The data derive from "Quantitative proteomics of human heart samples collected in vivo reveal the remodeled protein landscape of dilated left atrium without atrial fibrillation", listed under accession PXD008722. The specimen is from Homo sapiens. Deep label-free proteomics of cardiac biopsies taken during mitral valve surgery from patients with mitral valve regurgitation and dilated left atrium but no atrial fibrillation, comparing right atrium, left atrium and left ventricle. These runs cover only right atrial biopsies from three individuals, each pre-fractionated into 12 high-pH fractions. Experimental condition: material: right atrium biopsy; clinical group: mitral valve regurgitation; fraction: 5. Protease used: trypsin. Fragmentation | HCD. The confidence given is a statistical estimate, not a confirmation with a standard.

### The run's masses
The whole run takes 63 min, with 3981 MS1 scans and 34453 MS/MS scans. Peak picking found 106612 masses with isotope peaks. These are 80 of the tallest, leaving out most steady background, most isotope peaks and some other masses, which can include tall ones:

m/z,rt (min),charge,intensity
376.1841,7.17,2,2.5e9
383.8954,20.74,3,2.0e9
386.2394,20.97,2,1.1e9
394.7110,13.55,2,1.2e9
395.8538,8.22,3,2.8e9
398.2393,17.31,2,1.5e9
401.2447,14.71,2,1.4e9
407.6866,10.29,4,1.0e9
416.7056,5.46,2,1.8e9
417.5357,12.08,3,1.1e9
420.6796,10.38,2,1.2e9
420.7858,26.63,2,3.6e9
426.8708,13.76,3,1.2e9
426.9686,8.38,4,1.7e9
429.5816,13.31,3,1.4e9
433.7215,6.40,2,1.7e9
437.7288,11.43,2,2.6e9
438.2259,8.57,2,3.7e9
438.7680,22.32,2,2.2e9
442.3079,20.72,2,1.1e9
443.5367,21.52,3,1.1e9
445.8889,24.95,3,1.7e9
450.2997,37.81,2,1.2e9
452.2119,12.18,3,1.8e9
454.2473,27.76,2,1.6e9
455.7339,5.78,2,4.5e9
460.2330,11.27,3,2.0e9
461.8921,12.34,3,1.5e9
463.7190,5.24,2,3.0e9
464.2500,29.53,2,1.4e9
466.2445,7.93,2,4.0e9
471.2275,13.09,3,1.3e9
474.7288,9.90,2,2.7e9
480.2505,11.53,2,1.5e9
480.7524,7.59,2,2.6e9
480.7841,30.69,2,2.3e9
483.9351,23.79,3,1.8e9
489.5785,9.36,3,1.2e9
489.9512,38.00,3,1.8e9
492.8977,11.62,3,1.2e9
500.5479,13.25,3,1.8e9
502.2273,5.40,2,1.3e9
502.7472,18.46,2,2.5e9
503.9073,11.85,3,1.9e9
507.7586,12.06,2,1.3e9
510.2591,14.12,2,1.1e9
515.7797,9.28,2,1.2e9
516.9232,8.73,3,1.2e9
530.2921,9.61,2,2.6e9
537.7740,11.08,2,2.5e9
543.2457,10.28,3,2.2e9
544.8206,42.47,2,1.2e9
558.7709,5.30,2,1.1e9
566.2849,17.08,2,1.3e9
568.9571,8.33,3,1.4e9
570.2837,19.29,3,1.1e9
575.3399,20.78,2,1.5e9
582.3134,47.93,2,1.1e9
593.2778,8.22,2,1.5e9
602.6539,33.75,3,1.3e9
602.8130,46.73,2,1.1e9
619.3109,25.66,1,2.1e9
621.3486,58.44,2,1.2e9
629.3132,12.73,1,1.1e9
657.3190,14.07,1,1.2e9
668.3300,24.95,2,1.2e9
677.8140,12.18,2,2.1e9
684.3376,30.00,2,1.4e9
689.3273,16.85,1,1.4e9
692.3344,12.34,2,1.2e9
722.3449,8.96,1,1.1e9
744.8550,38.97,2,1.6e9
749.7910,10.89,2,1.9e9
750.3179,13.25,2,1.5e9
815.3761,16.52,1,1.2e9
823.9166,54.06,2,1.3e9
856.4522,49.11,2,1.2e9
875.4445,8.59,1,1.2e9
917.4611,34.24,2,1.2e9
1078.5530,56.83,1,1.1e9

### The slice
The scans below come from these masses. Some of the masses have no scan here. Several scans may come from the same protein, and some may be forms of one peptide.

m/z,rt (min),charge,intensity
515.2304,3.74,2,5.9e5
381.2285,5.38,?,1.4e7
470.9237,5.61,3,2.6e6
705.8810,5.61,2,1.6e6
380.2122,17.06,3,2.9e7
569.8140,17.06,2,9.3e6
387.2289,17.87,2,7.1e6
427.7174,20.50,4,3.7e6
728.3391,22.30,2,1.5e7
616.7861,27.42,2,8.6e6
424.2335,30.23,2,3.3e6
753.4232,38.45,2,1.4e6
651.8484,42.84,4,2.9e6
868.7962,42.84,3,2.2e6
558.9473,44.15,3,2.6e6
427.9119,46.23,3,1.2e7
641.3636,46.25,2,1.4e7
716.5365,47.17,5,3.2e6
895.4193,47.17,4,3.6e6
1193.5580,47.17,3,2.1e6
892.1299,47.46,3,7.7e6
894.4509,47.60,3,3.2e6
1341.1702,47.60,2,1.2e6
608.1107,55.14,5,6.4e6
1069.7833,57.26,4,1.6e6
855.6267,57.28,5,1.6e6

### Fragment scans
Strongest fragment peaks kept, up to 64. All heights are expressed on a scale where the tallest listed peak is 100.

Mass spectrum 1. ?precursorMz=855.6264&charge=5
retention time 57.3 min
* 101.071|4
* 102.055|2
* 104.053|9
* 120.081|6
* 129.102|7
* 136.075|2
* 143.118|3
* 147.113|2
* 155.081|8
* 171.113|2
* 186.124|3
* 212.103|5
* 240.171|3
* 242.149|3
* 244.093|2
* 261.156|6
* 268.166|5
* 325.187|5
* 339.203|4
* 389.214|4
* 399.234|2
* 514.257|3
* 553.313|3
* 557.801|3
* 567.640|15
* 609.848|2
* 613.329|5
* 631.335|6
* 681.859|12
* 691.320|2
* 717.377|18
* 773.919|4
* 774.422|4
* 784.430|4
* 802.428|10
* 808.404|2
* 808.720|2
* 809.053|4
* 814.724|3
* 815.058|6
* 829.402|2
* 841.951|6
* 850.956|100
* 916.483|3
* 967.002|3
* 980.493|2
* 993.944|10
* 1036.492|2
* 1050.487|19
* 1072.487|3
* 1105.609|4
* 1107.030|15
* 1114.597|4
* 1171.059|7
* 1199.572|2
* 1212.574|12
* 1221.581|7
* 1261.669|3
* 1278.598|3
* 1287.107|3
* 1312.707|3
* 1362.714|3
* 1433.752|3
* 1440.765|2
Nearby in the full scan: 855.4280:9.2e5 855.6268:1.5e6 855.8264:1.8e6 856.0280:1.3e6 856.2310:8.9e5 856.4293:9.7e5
Candidates: {"GKNVDVSENEMEEIFHQILQTMPGIATFSSRPQAVQGGK as its M+1 isotope": "confident"}
Peak identities:
m/z 101.071: immonium Q
m/z 102.055: immonium E
m/z 104.053: immonium M
m/z 120.081: immonium F
m/z 129.102: y(1)-H2O
m/z 143.118: int(GI-CO)
m/z 147.113: y(1)
m/z 155.081: int(PG)
m/z 171.113: int(GI)
m/z 186.124: b(2)
m/z 242.149: int(QI)
m/z 244.093: int(EN)
m/z 261.156: y(3)
m/z 268.166: int(PGI)
m/z 339.203: int(PGIA)
m/z 389.214: y(4)
m/z 399.234: b(4)
m/z 514.257: b(5)
m/z 557.801: y(11)(2+)
m/z 567.640: y(17)(3+)
m/z 613.329: b(6)
m/z 631.335: y(12)(2+)
m/z 681.859: y(13)(2+)
m/z 717.377: y(14)(2+)
m/z 773.919: y(15)(2+)
m/z 774.422: y(15)(2+) M+1
m/z 784.430: y(8)
m/z 802.428: y(16)(2+)
m/z 814.724: b(21)(3+)
m/z 815.058: b(21)(3+) M+1
m/z 829.402: b(8)
m/z 841.951: y(17)-H2O(2+)
m/z 850.956: y(17)(2+)
m/z 916.483: y(18)(2+)
m/z 967.002: y(19)(2+)
m/z 993.944: b(17)(2+)
m/z 1050.487: b(18)(2+)
m/z 1072.487: b(10)
m/z 1107.030: b(19)(2+)
m/z 1114.597: y(11)
m/z 1171.059: b(20)(2+)
m/z 1212.574: b(21)-H2O(2+)
m/z 1221.581: b(21)(2+)
m/z 1261.669: y(12)
m/z 1278.598: b(22)-NH3(2+)
m/z 1287.107: b(22)(2+)
m/z 1362.714: y(13)
m/z 1433.752: y(14)

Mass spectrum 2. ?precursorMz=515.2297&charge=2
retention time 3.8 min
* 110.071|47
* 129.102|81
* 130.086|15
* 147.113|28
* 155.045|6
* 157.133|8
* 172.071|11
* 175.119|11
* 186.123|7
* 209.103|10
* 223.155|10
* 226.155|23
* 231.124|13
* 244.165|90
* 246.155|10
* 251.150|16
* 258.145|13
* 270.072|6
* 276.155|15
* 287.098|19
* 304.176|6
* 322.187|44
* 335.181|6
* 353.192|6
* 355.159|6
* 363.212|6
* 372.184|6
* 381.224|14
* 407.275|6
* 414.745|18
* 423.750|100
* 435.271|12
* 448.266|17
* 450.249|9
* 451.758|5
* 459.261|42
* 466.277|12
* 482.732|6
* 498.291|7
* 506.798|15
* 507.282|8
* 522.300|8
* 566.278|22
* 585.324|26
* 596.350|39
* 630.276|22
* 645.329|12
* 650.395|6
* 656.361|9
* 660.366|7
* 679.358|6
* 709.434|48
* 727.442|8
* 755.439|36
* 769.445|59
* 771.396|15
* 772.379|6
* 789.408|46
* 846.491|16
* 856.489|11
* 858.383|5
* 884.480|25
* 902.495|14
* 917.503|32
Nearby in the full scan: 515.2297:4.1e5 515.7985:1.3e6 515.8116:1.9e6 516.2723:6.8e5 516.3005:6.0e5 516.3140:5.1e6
Candidates: {"GNDLGNM(+15.99)HR": "probable"}
Peak identities:
m/z 110.071: immonium H
m/z 155.045: b(2)-NH3
m/z 172.071: b(2)
m/z 175.119: y(1)
m/z 270.072: b(3)-NH3
m/z 287.098: b(3)
m/z 372.184: y(6)(2+)
m/z 566.278: y(5)-CH4SO
m/z 630.276: y(5)
m/z 679.358: y(6)-CH4SO
m/z 858.383: y(7)

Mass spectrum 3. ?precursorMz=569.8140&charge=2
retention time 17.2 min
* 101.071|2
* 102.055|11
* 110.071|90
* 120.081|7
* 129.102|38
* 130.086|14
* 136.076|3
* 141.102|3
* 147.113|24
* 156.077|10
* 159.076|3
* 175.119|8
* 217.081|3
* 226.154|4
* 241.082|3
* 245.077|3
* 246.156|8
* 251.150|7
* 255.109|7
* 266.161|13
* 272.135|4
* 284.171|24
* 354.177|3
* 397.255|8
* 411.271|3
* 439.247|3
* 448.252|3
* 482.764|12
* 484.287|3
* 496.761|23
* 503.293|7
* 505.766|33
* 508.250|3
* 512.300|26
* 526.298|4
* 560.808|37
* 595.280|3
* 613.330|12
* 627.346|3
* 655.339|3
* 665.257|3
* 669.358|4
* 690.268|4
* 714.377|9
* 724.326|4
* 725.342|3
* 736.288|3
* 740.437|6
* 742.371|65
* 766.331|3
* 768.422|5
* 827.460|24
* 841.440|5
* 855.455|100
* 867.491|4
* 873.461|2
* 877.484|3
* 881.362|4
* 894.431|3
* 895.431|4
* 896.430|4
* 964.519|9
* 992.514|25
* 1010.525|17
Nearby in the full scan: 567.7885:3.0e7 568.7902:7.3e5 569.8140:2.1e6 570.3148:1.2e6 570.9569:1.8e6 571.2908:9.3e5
Candidates: {"DRVLEELHK": "confident"}
Peak identities:
m/z 102.055: immonium E
m/z 110.071: immonium H
m/z 129.102: y(1)-H2O
m/z 130.086: y(1)-NH3
m/z 147.113: y(1)
m/z 251.150: int(LH)
m/z 255.109: b(2)-NH3
m/z 266.161: y(2)-H2O
m/z 272.135: b(2)
m/z 284.171: y(2)
m/z 354.177: b(3)-NH3
m/z 397.255: y(3)
m/z 484.287: b(4)
m/z 496.761: b(8)(2+)
m/z 503.293: y(8)-H2O(2+)
m/z 512.300: y(8)(2+)
m/z 526.298: y(4)
m/z 560.808: precursor-H2O(2+)
m/z 613.330: b(5)
m/z 655.339: y(5)
m/z 714.377: a(6)
m/z 725.342: b(6)-NH3
m/z 742.371: b(6)
m/z 768.422: y(6)
m/z 827.460: a(7)
m/z 855.455: b(7)
m/z 867.491: y(7)
m/z 964.519: a(8)
m/z 992.514: b(8)

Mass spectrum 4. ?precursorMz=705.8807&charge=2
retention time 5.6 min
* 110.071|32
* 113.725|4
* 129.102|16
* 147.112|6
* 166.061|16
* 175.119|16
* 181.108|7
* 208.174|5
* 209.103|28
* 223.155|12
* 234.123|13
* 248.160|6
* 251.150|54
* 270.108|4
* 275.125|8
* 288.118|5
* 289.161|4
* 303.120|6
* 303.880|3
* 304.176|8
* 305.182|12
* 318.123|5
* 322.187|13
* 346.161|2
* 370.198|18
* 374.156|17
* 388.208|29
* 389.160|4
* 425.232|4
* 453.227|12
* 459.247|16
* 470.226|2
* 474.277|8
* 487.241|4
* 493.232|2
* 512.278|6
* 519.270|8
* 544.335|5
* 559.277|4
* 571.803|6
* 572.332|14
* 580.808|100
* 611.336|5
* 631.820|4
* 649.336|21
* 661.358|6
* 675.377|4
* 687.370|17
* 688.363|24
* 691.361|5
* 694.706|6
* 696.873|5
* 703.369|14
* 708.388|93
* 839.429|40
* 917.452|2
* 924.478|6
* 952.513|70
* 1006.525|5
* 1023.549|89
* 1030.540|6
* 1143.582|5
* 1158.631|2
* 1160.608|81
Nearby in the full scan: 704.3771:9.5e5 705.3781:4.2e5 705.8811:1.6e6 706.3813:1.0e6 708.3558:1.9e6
Candidates: {"LHHALMPHGKGGR": "confident"}
Peak identities:
m/z 110.071: immonium H
m/z 175.119: y(1)
m/z 181.108: int(HA-CO)
m/z 209.103: int(HA)
m/z 223.155: a(2)
m/z 251.150: b(2)
m/z 275.125: int(HH)
m/z 289.161: y(3)
m/z 322.187: int(HAL)
m/z 346.161: int(HHA)
m/z 370.198: b(3)-H2O
m/z 388.208: b(3)
m/z 453.227: int(HALM)
m/z 459.247: b(4)
m/z 474.277: y(5)
m/z 512.278: y(10)(2+)
m/z 544.335: a(5)
m/z 572.332: b(5)
m/z 580.808: y(11)(2+)
m/z 611.336: y(6)
m/z 649.336: y(12)(2+)
m/z 675.377: a(6)
m/z 691.361: y(7)-NH3
m/z 696.873: precursor-H2O(2+)
m/z 703.369: b(6)
m/z 708.388: y(7)
m/z 839.429: y(8)
m/z 952.513: y(9)
m/z 1006.525: y(10)-NH3
m/z 1023.549: y(10)
m/z 1143.582: y(11)-NH3
m/z 1160.608: y(11)

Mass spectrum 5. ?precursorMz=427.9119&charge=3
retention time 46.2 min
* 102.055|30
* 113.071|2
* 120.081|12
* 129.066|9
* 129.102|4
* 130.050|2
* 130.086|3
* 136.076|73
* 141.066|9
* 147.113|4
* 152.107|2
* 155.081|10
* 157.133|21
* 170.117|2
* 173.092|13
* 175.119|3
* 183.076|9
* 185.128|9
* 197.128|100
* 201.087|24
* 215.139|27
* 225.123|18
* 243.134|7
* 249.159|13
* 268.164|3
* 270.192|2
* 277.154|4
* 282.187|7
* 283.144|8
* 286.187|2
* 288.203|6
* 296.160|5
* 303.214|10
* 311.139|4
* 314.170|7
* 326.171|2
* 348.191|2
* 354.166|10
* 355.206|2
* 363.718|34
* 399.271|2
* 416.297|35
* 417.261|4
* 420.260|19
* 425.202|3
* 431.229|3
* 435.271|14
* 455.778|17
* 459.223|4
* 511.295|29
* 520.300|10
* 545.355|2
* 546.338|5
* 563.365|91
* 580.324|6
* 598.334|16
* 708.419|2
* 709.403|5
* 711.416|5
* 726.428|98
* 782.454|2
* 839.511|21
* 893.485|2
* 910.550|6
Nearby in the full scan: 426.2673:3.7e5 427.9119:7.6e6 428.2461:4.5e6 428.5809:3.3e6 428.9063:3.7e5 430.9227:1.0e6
Candidates: {"ELEALYFLRK": "confident"}
Peak identities:
m/z 102.055: a(1)
m/z 120.081: immonium F
m/z 129.102: y(1)-H2O
m/z 130.086: y(1)-NH3
m/z 136.076: immonium Y
m/z 147.113: y(1)
m/z 157.133: int(AL-CO)
m/z 173.092: int(EA-CO)
m/z 183.076: int(EA-H2O)
m/z 185.128: int(AL)
m/z 201.087: int(EA)
m/z 215.139: a(2)
m/z 225.123: b(2)-H2O
m/z 243.134: b(2)
m/z 249.159: int(LY-CO)
m/z 270.192: int(LR)
m/z 277.154: int(LY)
m/z 282.187: y(4)(2+)
m/z 283.144: int(YF-CO)
m/z 286.187: y(2)-NH3
m/z 296.160: int(LEA-H2O)
m/z 303.214: y(2)
m/z 311.139: int(YF)
m/z 314.170: int(LEA)
m/z 348.191: int(ALY)
m/z 354.166: b(3)-H2O
m/z 355.206: y(5)-NH3(2+)
m/z 363.718: y(5)(2+)
m/z 399.271: y(3)-NH3
m/z 416.297: y(3)
m/z 417.261: int(FLR)
m/z 420.260: y(6)(2+)
m/z 425.202: b(4)-H2O
m/z 455.778: y(7)(2+)
m/z 511.295: y(8)-H2O(2+)
m/z 520.300: y(8)(2+)
m/z 545.355: y(4)-H2O
m/z 546.338: y(4)-NH3
m/z 563.365: y(4)
m/z 580.324: int(YFLR)
m/z 709.403: y(5)-NH3
m/z 726.428: y(5)
m/z 839.511: y(6)
m/z 910.550: y(7)

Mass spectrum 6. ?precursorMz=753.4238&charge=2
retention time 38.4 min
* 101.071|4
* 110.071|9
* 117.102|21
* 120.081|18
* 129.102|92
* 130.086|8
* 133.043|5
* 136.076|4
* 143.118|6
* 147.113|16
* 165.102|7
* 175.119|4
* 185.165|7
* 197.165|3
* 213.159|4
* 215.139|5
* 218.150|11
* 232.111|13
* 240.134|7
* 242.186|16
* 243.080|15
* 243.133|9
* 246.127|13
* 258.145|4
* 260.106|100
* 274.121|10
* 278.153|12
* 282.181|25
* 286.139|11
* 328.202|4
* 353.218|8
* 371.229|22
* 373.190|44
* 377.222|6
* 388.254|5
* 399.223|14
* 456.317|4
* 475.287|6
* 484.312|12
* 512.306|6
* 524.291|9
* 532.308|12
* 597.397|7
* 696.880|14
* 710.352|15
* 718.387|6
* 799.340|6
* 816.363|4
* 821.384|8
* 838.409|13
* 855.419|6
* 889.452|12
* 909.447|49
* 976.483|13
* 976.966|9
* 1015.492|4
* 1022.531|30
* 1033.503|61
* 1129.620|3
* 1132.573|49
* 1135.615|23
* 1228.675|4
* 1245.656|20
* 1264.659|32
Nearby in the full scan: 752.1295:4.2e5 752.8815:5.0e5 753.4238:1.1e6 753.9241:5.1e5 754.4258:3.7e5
Candidates: {"IKELIAQGEFVMK": "confident"}
Peak identities:
m/z 101.071: immonium Q
m/z 120.081: immonium F
m/z 129.102: y(1)-H2O
m/z 130.086: y(1)-NH3
m/z 147.113: y(1)
m/z 242.186: b(2)
m/z 278.153: y(2)
m/z 353.218: b(3)-H2O
m/z 371.229: b(3)
m/z 377.222: y(3)
m/z 456.317: a(4)
m/z 484.312: b(4)
m/z 524.291: y(4)
m/z 597.397: b(5)
m/z 696.880: y(12)(2+)
m/z 710.352: y(6)
m/z 821.384: y(7)-NH3
m/z 838.409: y(7)
m/z 909.447: y(8)
m/z 1022.531: y(9)
m/z 1129.620: b(10)
m/z 1135.615: y(10)
m/z 1264.659: y(11)
Likely also present: VC(+57.02)IVGSGNWGSAVAK/2 at m/z 752.88, with y(2) 218.150, b(2) 260.106, b(3) 373.190, y(4) 388.254, y(5) 475.287, y(6) 532.308, y(7) 718.387, y(9) 889.452, y(10) 976.483, y(11) 1033.503, y(12) 1132.573, y(13) 1245.656

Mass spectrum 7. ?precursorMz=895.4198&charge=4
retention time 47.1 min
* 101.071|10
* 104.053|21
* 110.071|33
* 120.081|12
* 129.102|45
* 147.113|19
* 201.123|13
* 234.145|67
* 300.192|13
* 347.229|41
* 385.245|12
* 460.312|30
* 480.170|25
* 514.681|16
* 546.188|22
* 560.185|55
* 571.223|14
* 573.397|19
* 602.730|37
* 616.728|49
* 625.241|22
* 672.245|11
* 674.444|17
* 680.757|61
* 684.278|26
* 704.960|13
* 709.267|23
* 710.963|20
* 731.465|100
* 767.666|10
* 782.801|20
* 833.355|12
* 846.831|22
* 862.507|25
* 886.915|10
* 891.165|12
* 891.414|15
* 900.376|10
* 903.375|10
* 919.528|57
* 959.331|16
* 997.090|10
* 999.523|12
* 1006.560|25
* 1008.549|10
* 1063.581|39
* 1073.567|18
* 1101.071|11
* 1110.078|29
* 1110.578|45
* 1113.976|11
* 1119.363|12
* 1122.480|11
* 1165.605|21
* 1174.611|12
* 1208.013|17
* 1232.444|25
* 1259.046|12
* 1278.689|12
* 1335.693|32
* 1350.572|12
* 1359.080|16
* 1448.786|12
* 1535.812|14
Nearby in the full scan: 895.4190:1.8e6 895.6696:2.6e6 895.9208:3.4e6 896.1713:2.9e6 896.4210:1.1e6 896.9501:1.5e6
Candidates: {"KEC(+57.02)EHC(+57.02)DC(+57.02)LQGFQLTHSLGGGTGSGMGTLLISK": "confident"}
Peak identities:
m/z 101.071: immonium Q
m/z 104.053: immonium M
m/z 110.071: immonium H
m/z 120.081: immonium F
m/z 129.102: y(1)-H2O
m/z 147.113: y(1)
m/z 201.123: int(SL)
m/z 234.145: y(2)
m/z 347.229: y(3)
m/z 385.245: int(GTLL)
m/z 460.312: y(4)
m/z 480.170: b(7)(2+)
m/z 560.185: b(8)(2+)
m/z 573.397: y(5)
m/z 616.728: b(9)(2+)
m/z 672.245: b(10)-NH3(2+)
m/z 674.444: y(6)
m/z 680.757: b(10)(2+)
m/z 684.278: b(5)
m/z 709.267: b(11)(2+)
m/z 710.963: b(17)(3+)
m/z 731.465: y(7)
m/z 767.666: b(19)(3+)
m/z 782.801: b(12)(2+)
m/z 846.831: b(13)(2+)
m/z 862.507: y(8)
m/z 891.165: precursor-NH3(4+)
m/z 891.414: precursor-NH3(4+) M+1
m/z 903.375: b(14)(2+)
m/z 919.528: y(9)
m/z 959.331: b(7)
m/z 999.523: y(21)-NH3(2+)
m/z 1006.560: y(10)
m/z 1063.581: y(11)
m/z 1101.071: y(23)-H2O(2+)
m/z 1110.078: y(23)(2+)
m/z 1110.578: y(23)(2+) M+1
m/z 1113.976: b(18)-NH3(2+)
m/z 1119.363: b(8)
m/z 1122.480: b(18)(2+)
m/z 1208.013: b(21)(2+)
m/z 1232.444: b(9)
m/z 1335.693: y(15)
m/z 1350.572: b(25)-NH3(2+)
m/z 1359.080: b(25)(2+)
m/z 1448.786: y(16)
m/z 1535.812: y(17)

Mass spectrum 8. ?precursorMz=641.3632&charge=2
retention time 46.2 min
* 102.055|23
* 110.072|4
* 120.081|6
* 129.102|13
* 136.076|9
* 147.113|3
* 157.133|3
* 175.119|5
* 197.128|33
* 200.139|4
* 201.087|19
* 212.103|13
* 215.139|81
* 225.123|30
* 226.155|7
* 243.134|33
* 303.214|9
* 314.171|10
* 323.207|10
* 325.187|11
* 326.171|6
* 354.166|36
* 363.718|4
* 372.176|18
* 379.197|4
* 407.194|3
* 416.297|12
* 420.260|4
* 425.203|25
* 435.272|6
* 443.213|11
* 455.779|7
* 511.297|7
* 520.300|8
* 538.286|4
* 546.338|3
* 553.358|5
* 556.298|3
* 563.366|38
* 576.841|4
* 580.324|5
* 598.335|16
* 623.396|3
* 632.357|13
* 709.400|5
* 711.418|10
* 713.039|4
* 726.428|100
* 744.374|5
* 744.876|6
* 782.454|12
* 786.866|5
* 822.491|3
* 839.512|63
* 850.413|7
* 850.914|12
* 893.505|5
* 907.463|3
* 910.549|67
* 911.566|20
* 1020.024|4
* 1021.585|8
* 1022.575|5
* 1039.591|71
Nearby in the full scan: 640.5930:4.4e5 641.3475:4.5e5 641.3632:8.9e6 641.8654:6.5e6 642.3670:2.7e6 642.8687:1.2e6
The same neutral mass as scan 5, at another charge and at about the same time. Recurring here: that scan's y(4), y(5), y(5)(2+), y(6), y(6)(2+), y(7), y(7)(2+) and y(8)(2+).
Candidates: {"ELEALYFLRK": "confident"}
Peak identities:
m/z 102.055: a(1)
m/z 120.081: immonium F
m/z 129.102: y(1)-H2O
m/z 136.076: immonium Y
m/z 147.113: y(1)
m/z 201.087: int(EA)
m/z 215.139: a(2)
m/z 225.123: b(2)-H2O
m/z 243.134: b(2)
m/z 303.214: y(2)
m/z 314.171: int(LEA)
m/z 354.166: b(3)-H2O
m/z 363.718: y(5)(2+)
m/z 372.176: b(3)
m/z 416.297: y(3)
m/z 420.260: y(6)(2+)
m/z 425.203: b(4)-H2O
m/z 443.213: b(4)
m/z 455.779: y(7)(2+)
m/z 511.297: y(8)-H2O(2+)
m/z 520.300: y(8)(2+)
m/z 538.286: b(5)-H2O
m/z 546.338: y(4)-NH3
m/z 556.298: b(5)
m/z 563.366: y(4)
m/z 576.841: y(9)(2+)
m/z 580.324: int(YFLR)
m/z 632.357: precursor-H2O(2+)
m/z 709.400: y(5)-NH3
m/z 726.428: y(5)
m/z 822.491: y(6)-NH3
m/z 839.512: y(6)
m/z 910.549: y(7)
m/z 1021.585: y(8)-H2O
m/z 1022.575: y(8)-NH3
m/z 1039.591: y(8)

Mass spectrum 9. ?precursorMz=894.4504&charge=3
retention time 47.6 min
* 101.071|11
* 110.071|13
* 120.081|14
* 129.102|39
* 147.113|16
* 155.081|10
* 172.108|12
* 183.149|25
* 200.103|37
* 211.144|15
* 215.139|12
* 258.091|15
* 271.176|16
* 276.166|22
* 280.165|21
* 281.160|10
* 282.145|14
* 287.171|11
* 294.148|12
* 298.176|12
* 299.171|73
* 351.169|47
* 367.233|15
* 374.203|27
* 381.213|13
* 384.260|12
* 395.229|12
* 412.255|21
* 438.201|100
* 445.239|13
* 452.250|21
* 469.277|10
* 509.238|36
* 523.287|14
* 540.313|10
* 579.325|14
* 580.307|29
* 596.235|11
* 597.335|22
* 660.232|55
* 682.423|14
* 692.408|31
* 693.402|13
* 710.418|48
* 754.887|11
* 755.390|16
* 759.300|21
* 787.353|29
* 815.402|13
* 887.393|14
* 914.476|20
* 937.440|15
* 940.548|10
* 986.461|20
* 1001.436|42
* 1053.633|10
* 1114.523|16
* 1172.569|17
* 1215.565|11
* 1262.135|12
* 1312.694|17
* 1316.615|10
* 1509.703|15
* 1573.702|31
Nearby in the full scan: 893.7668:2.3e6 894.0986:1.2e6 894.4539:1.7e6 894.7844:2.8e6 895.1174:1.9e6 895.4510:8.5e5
Candidates: {"QAVLGAGLPISTPC(+57.02)TTINKVC(+47.98)ASGM(+15.99)K": "probable"}
Peak identities:
m/z 101.071: a(1)
m/z 129.102: y(1)-H2O
m/z 147.113: y(1)
m/z 172.108: a(2)
m/z 183.149: int(LP-CO)
m/z 200.103: b(2)
m/z 211.144: int(LP)
m/z 215.139: int(TI)
m/z 258.091: int(PC(+57.02))
m/z 271.176: a(3)
m/z 280.165: int(PIS-H2O)
m/z 281.160: b(3)-H2O
m/z 282.145: b(3)-NH3
m/z 287.171: y(3)-CH4SO
m/z 294.148: y(2)
m/z 298.176: int(PIS)
m/z 299.171: b(3)
m/z 351.169: y(3)
m/z 374.203: y(4)-CH4SO
m/z 384.260: a(4)
m/z 395.229: b(4)-NH3
m/z 412.255: b(4)
m/z 438.201: y(4)
m/z 445.239: y(5)-CH4SO
m/z 452.250: b(5)-NH3
m/z 469.277: b(5)
m/z 509.238: y(5)
m/z 523.287: b(6)-NH3
m/z 540.313: b(6)
m/z 579.325: b(7)-H2O
m/z 580.307: b(7)-NH3
m/z 596.235: y(6)-CH4SO
m/z 597.335: b(7)
m/z 660.232: y(6)
m/z 682.423: a(8)
m/z 692.408: b(8)-H2O
m/z 710.418: b(8)
m/z 759.300: y(7)
m/z 787.353: y(14)(2+)
m/z 887.393: y(8)
m/z 937.440: y(9)-CH4SO
m/z 986.461: y(18)(2+)
m/z 1001.436: y(9)
m/z 1114.523: y(10)
m/z 1215.565: y(11)
m/z 1316.615: y(12)
m/z 1509.703: y(14)-CH4SO
m/z 1573.702: y(14)

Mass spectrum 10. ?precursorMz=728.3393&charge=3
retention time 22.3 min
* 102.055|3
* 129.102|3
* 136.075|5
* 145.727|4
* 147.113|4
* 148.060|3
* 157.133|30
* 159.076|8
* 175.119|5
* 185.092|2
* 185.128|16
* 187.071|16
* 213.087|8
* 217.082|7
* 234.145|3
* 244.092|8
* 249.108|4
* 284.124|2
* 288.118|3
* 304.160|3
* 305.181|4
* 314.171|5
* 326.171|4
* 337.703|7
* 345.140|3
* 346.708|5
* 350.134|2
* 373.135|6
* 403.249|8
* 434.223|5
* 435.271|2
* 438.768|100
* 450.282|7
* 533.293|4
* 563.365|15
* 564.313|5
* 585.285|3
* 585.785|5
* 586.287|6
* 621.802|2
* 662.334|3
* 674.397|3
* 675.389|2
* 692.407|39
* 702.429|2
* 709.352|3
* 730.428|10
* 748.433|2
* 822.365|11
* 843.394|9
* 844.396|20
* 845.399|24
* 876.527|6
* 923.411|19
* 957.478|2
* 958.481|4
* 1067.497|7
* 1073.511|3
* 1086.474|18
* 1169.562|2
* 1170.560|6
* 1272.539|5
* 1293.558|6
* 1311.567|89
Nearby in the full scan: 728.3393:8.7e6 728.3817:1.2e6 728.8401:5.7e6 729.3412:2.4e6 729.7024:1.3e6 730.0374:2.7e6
Candidates: none found

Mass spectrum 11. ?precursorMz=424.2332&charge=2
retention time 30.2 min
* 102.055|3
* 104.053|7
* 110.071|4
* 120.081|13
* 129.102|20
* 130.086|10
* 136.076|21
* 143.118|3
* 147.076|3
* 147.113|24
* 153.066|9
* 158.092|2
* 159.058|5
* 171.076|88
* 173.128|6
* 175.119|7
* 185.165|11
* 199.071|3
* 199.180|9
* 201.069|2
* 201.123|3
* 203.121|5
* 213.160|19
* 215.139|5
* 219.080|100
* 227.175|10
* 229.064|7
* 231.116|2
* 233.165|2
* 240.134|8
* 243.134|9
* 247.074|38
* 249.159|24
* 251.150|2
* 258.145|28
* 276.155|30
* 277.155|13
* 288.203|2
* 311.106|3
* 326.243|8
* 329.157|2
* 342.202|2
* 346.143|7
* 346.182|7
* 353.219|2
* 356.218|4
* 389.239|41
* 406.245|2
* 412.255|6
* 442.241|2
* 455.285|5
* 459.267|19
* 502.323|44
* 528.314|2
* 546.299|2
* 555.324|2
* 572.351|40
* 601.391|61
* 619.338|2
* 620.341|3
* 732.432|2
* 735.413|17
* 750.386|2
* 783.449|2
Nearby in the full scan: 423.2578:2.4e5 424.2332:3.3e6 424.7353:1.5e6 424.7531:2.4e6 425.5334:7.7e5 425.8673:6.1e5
Candidates: {"DMVILEK": "probable", "DMVLLEK": "unlikely"}
These differ only by I and L, which have the same mass.
Peak identities (top candidate):
m/z 102.055: immonium E
m/z 104.053: immonium M
m/z 129.102: y(1)-H2O
m/z 130.086: y(1)-NH3
m/z 147.113: y(1)
m/z 185.165: int(VI-CO)
m/z 199.180: int(IL-CO)
m/z 203.121: int(MV-CO)
m/z 213.160: int(VI)
m/z 215.139: int(LE-CO)
m/z 219.080: a(2)
m/z 227.175: int(IL)
m/z 229.064: b(2)-H2O
m/z 231.116: int(MV)
m/z 243.134: int(LE)
m/z 247.074: b(2)
m/z 258.145: y(2)-H2O
m/z 276.155: y(2)
m/z 326.243: int(VIL)
m/z 346.143: b(3)
m/z 356.218: int(ILE)
m/z 389.239: y(3)
m/z 455.285: int(VILE)
m/z 502.323: y(4)
m/z 601.391: y(5)
m/z 732.432: y(6)

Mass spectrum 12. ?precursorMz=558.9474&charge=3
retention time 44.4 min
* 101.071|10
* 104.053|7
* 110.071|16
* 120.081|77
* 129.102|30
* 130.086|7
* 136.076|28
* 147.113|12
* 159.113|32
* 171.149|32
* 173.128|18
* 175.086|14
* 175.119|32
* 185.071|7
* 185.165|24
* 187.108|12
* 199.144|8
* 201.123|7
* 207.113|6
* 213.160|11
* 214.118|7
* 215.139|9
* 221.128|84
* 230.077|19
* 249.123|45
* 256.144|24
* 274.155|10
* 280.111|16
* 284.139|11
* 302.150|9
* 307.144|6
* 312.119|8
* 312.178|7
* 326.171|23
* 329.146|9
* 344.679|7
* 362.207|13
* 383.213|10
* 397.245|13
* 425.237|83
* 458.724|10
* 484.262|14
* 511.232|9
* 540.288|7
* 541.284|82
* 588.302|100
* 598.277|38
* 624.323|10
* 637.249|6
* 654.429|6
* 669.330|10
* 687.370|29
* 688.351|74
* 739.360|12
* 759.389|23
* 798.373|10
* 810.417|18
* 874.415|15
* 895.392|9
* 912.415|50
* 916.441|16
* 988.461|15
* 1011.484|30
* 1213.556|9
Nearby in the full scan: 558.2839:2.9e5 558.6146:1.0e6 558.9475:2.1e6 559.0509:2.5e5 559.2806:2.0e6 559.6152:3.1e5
Candidates: no peptide assigned

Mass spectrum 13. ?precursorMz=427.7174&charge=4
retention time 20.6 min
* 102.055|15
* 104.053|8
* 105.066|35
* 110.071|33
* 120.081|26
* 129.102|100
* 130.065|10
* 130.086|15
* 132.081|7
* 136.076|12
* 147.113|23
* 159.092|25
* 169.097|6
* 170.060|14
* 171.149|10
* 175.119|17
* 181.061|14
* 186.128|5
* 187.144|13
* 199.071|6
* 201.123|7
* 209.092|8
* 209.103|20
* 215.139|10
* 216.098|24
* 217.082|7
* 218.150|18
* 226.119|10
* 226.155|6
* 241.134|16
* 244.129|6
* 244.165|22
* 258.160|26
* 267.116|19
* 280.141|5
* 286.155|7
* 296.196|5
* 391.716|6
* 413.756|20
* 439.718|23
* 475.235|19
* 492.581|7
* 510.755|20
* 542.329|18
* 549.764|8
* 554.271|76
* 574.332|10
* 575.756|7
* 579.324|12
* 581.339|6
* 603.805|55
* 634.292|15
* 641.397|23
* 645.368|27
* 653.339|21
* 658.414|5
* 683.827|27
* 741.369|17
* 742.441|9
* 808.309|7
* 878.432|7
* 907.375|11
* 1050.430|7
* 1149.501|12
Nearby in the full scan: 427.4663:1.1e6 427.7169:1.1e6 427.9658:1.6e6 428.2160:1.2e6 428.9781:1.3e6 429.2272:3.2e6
Candidates: no peptide assigned

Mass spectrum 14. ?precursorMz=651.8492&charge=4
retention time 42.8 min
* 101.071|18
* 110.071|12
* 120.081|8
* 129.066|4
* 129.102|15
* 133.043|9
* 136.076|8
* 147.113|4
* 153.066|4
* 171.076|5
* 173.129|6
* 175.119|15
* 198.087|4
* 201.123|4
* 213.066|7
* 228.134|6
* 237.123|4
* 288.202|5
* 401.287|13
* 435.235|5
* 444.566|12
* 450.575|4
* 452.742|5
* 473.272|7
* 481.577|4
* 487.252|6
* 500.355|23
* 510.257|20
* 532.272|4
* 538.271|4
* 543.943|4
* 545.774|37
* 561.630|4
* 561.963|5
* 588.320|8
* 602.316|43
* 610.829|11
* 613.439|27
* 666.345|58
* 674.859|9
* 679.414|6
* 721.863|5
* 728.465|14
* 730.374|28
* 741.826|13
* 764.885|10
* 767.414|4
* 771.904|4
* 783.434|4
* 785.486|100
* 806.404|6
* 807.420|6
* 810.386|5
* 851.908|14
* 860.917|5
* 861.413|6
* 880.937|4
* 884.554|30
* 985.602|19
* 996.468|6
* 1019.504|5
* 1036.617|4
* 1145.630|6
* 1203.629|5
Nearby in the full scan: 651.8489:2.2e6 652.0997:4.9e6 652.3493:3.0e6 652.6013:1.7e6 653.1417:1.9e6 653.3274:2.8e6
Candidates: {"RKTYFAHDALQQC(+57.02)TVGDIVLLR": "confident"}
Peak identities:
m/z 101.071: immonium Q
m/z 110.071: immonium H
m/z 120.081: immonium F
m/z 133.043: immonium C(cam)
m/z 136.076: immonium Y
m/z 173.129: int(TV-CO)
m/z 175.119: y(1)
m/z 201.123: int(TV)
m/z 288.202: y(2)
m/z 401.287: y(3)
m/z 444.566: b(11)(3+)
m/z 452.742: b(7)(2+)
m/z 487.252: b(12)(3+)
m/z 500.355: y(4)
m/z 510.257: b(8)(2+)
m/z 545.774: b(9)(2+)
m/z 602.316: b(10)(2+)
m/z 613.439: y(5)
m/z 666.345: b(11)(2+)
m/z 721.863: b(12)-NH3(2+)
m/z 728.465: y(6)
m/z 730.374: b(12)(2+)
m/z 767.414: b(6)
m/z 785.486: y(7)
m/z 810.386: b(13)(2+)
m/z 851.908: b(14)-H2O(2+)
m/z 860.917: b(14)(2+)
m/z 861.413: b(14)(2+) M+1
m/z 884.554: y(8)
m/z 985.602: y(9)
m/z 996.468: b(17)(2+)
m/z 1019.504: b(8)
m/z 1145.630: y(10)
m/z 1203.629: b(10)

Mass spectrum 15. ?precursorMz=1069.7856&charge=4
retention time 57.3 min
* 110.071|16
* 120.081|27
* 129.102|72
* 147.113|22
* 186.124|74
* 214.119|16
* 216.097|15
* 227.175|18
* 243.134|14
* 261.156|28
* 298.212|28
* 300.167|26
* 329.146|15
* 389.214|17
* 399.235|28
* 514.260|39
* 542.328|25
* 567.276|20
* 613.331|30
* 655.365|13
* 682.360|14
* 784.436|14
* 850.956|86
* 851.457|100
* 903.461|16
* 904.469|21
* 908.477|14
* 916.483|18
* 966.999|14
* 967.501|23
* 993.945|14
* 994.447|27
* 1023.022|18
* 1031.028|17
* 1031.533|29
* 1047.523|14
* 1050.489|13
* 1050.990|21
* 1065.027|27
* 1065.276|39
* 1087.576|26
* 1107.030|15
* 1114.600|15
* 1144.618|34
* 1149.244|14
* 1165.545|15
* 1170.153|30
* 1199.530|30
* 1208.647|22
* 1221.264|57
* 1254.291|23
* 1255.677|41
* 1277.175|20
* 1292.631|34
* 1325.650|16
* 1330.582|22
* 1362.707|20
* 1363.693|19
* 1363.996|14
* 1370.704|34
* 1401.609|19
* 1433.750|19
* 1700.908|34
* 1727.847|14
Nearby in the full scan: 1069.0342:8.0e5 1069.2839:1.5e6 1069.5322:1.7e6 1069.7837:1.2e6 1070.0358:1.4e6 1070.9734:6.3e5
Candidates: {"GKNVDVSENEMEEIFHQILQTMPGIATFSSRPQAVQGGK as its M+3 isotope": "confident"}
Peak identities:
m/z 110.071: immonium H
m/z 120.081: immonium F
m/z 129.102: y(1)-H2O
m/z 147.113: y(1)
m/z 186.124: b(2)
m/z 214.119: int(NV)
m/z 227.175: int(IL)
m/z 243.134: int(EI)
m/z 261.156: y(3)
m/z 300.167: b(3)
m/z 329.146: int(NVD)
m/z 389.214: y(4)
m/z 399.235: b(4)
m/z 514.260: b(5)
m/z 613.331: b(6)
m/z 784.436: y(8)
m/z 850.956: y(17)(2+)
m/z 851.457: y(24)(3+)
m/z 916.483: y(18)(2+)
m/z 966.999: y(19)(2+)
m/z 967.501: y(19)(2+) M+1
m/z 993.945: b(17)(2+)
m/z 994.447: b(17)(2+) M+1
m/z 1031.028: y(20)(2+)
m/z 1031.533: y(20)(2+) M+1
m/z 1050.489: b(18)(2+)
m/z 1050.990: b(18)(2+) M+1
m/z 1087.576: y(21)(2+)
m/z 1107.030: b(19)(2+)
m/z 1114.600: y(11)
m/z 1362.707: y(13)
m/z 1433.750: y(14)
m/z 1700.908: y(17)

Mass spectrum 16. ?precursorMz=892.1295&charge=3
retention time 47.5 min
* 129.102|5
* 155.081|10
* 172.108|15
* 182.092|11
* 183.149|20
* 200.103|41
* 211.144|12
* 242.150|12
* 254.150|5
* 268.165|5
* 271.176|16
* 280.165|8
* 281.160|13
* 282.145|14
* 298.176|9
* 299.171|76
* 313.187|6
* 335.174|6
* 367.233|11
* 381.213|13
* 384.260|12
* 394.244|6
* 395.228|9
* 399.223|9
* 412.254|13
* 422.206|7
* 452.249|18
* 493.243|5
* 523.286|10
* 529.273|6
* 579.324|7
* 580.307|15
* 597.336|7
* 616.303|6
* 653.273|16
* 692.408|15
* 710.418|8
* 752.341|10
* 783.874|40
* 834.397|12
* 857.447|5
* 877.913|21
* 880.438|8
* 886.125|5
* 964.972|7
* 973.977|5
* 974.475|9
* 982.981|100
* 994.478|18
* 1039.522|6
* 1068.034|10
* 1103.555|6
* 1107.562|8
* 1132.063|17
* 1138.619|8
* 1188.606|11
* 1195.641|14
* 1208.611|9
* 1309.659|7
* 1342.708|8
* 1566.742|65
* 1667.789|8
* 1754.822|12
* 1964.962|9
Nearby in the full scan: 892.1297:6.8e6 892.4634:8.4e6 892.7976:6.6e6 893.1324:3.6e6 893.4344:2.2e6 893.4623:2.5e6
Compared with scan 9, this peptide measures about 6.96 Da lighter. The peaks in common include scan 9's b(2), b(3), b(4), b(7) and b(8). Moved by the same mass: that scan's y(6) to 653.273, y(7) to 752.341, y(8) to 880.438, y(9) to 994.478, y(10) to 1107.562.
Candidates: {"QAVLGAGLPISTPC(+57.02)TTINKVC(+57.02)ASGMK": "confident"}
Peak identities:
m/z 129.102: y(1)-H2O
m/z 172.108: a(2)
m/z 182.092: b(2)-H2O
m/z 183.149: int(LP-CO)
m/z 200.103: b(2)
m/z 211.144: int(LP)
m/z 242.150: int(LGA)
m/z 268.165: int(GLP)
m/z 271.176: a(3)
m/z 280.165: int(PIS-H2O)
m/z 281.160: b(3)-H2O
m/z 282.145: b(3)-NH3
m/z 298.176: int(PIS)
m/z 299.171: b(3)
m/z 335.174: y(3)
m/z 384.260: a(4)
m/z 394.244: b(4)-H2O
m/z 395.228: b(4)-NH3
m/z 399.223: int(PIST)
m/z 412.254: b(4)
m/z 422.206: y(4)
m/z 452.249: b(5)-NH3
m/z 493.243: y(5)
m/z 523.286: b(6)-NH3
m/z 579.324: b(7)-H2O
m/z 580.307: b(7)-NH3
m/z 597.336: b(7)
m/z 653.273: y(6)
m/z 692.408: b(8)-H2O
m/z 710.418: b(8)
m/z 752.341: y(7)
m/z 783.874: y(14)(2+)
m/z 834.397: y(15)(2+)
m/z 877.913: y(16)(2+)
m/z 880.438: y(8)
m/z 886.125: precursor-H2O(3+)
m/z 973.977: y(18)-H2O(2+)
m/z 974.475: y(18)-NH3(2+)
m/z 982.981: y(18)(2+)
m/z 994.478: y(9)
m/z 1039.522: y(19)(2+)
m/z 1068.034: y(20)(2+)
m/z 1103.555: y(21)(2+)
m/z 1107.562: y(10)
m/z 1132.063: y(22)(2+)
m/z 1188.606: y(23)(2+)
m/z 1208.611: y(11)
m/z 1309.659: y(12)
m/z 1566.742: y(14)
m/z 1667.789: y(15)
m/z 1754.822: y(16)
m/z 1964.962: y(18)

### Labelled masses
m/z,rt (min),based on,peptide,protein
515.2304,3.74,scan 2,GNDLGNM(+15.99)HR,MTIF3
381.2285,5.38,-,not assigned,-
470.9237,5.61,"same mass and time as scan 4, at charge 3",LHHALMPHGKGGR,NDUFA9
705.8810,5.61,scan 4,LHHALMPHGKGGR,NDUFA9
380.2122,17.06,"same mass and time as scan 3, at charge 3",DRVLEELHK,TPM1
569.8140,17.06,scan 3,DRVLEELHK,TPM1
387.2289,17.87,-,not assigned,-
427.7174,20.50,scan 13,not assigned,-
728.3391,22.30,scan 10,not assigned,-
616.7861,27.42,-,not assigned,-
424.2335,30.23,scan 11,DMVILEK,CCDC90B (or a close relative)
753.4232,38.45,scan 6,IKELIAQGEFVMK,ETFRF1
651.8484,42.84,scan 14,RKTYFAHDALQQC(+57.02)TVGDIVLLR,MRPS17
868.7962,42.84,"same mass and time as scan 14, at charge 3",RKTYFAHDALQQC(+57.02)TVGDIVLLR,MRPS17
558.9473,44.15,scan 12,not assigned,-
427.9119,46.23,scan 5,ELEALYFLRK,ETFRF1
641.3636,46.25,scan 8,ELEALYFLRK,ETFRF1
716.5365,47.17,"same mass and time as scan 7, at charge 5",KEC(+57.02)EHC(+57.02)DC(+57.02)LQGFQLTHSLGGGTGSGMGTLLISK,TUBB6
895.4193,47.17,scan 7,KEC(+57.02)EHC(+57.02)DC(+57.02)LQGFQLTHSLGGGTGSGMGTLLISK,TUBB6
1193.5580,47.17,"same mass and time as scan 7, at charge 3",KEC(+57.02)EHC(+57.02)DC(+57.02)LQGFQLTHSLGGGTGSGMGTLLISK,TUBB6
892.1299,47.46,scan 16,QAVLGAGLPISTPC(+57.02)TTINKVC(+57.02)ASGMK,ACAT1
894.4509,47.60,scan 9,QAVLGAGLPISTPC(+57.02)TTINKVC(+47.98)ASGM(+15.99)K,ACAT1
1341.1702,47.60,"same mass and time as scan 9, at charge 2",QAVLGAGLPISTPC(+57.02)TTINKVC(+47.98)ASGM(+15.99)K,ACAT1
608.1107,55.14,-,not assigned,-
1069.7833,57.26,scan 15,GKNVDVSENEMEEIFHQILQTMPGIATFSSRPQAVQGGK as its M+3 isotope,MTIF3
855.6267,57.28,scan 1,GKNVDVSENEMEEIFHQILQTMPGIATFSSRPQAVQGGK as its M+1 isotope,MTIF3

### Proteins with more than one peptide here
- Scans 1, 2 and 15: 2 peptides of Translation initiation factor IF-3, mitochondrial (MTIF3, Q9H2K0). These scans cover residues 94-102 and 196-234 of its 278 residues.
- Scans 5, 6 and 8: 2 peptides of Electron transfer flavoprotein regulatory factor 1 (ETFRF1, Q6IPR1). These scans cover residues 52-74 of its 90 residues.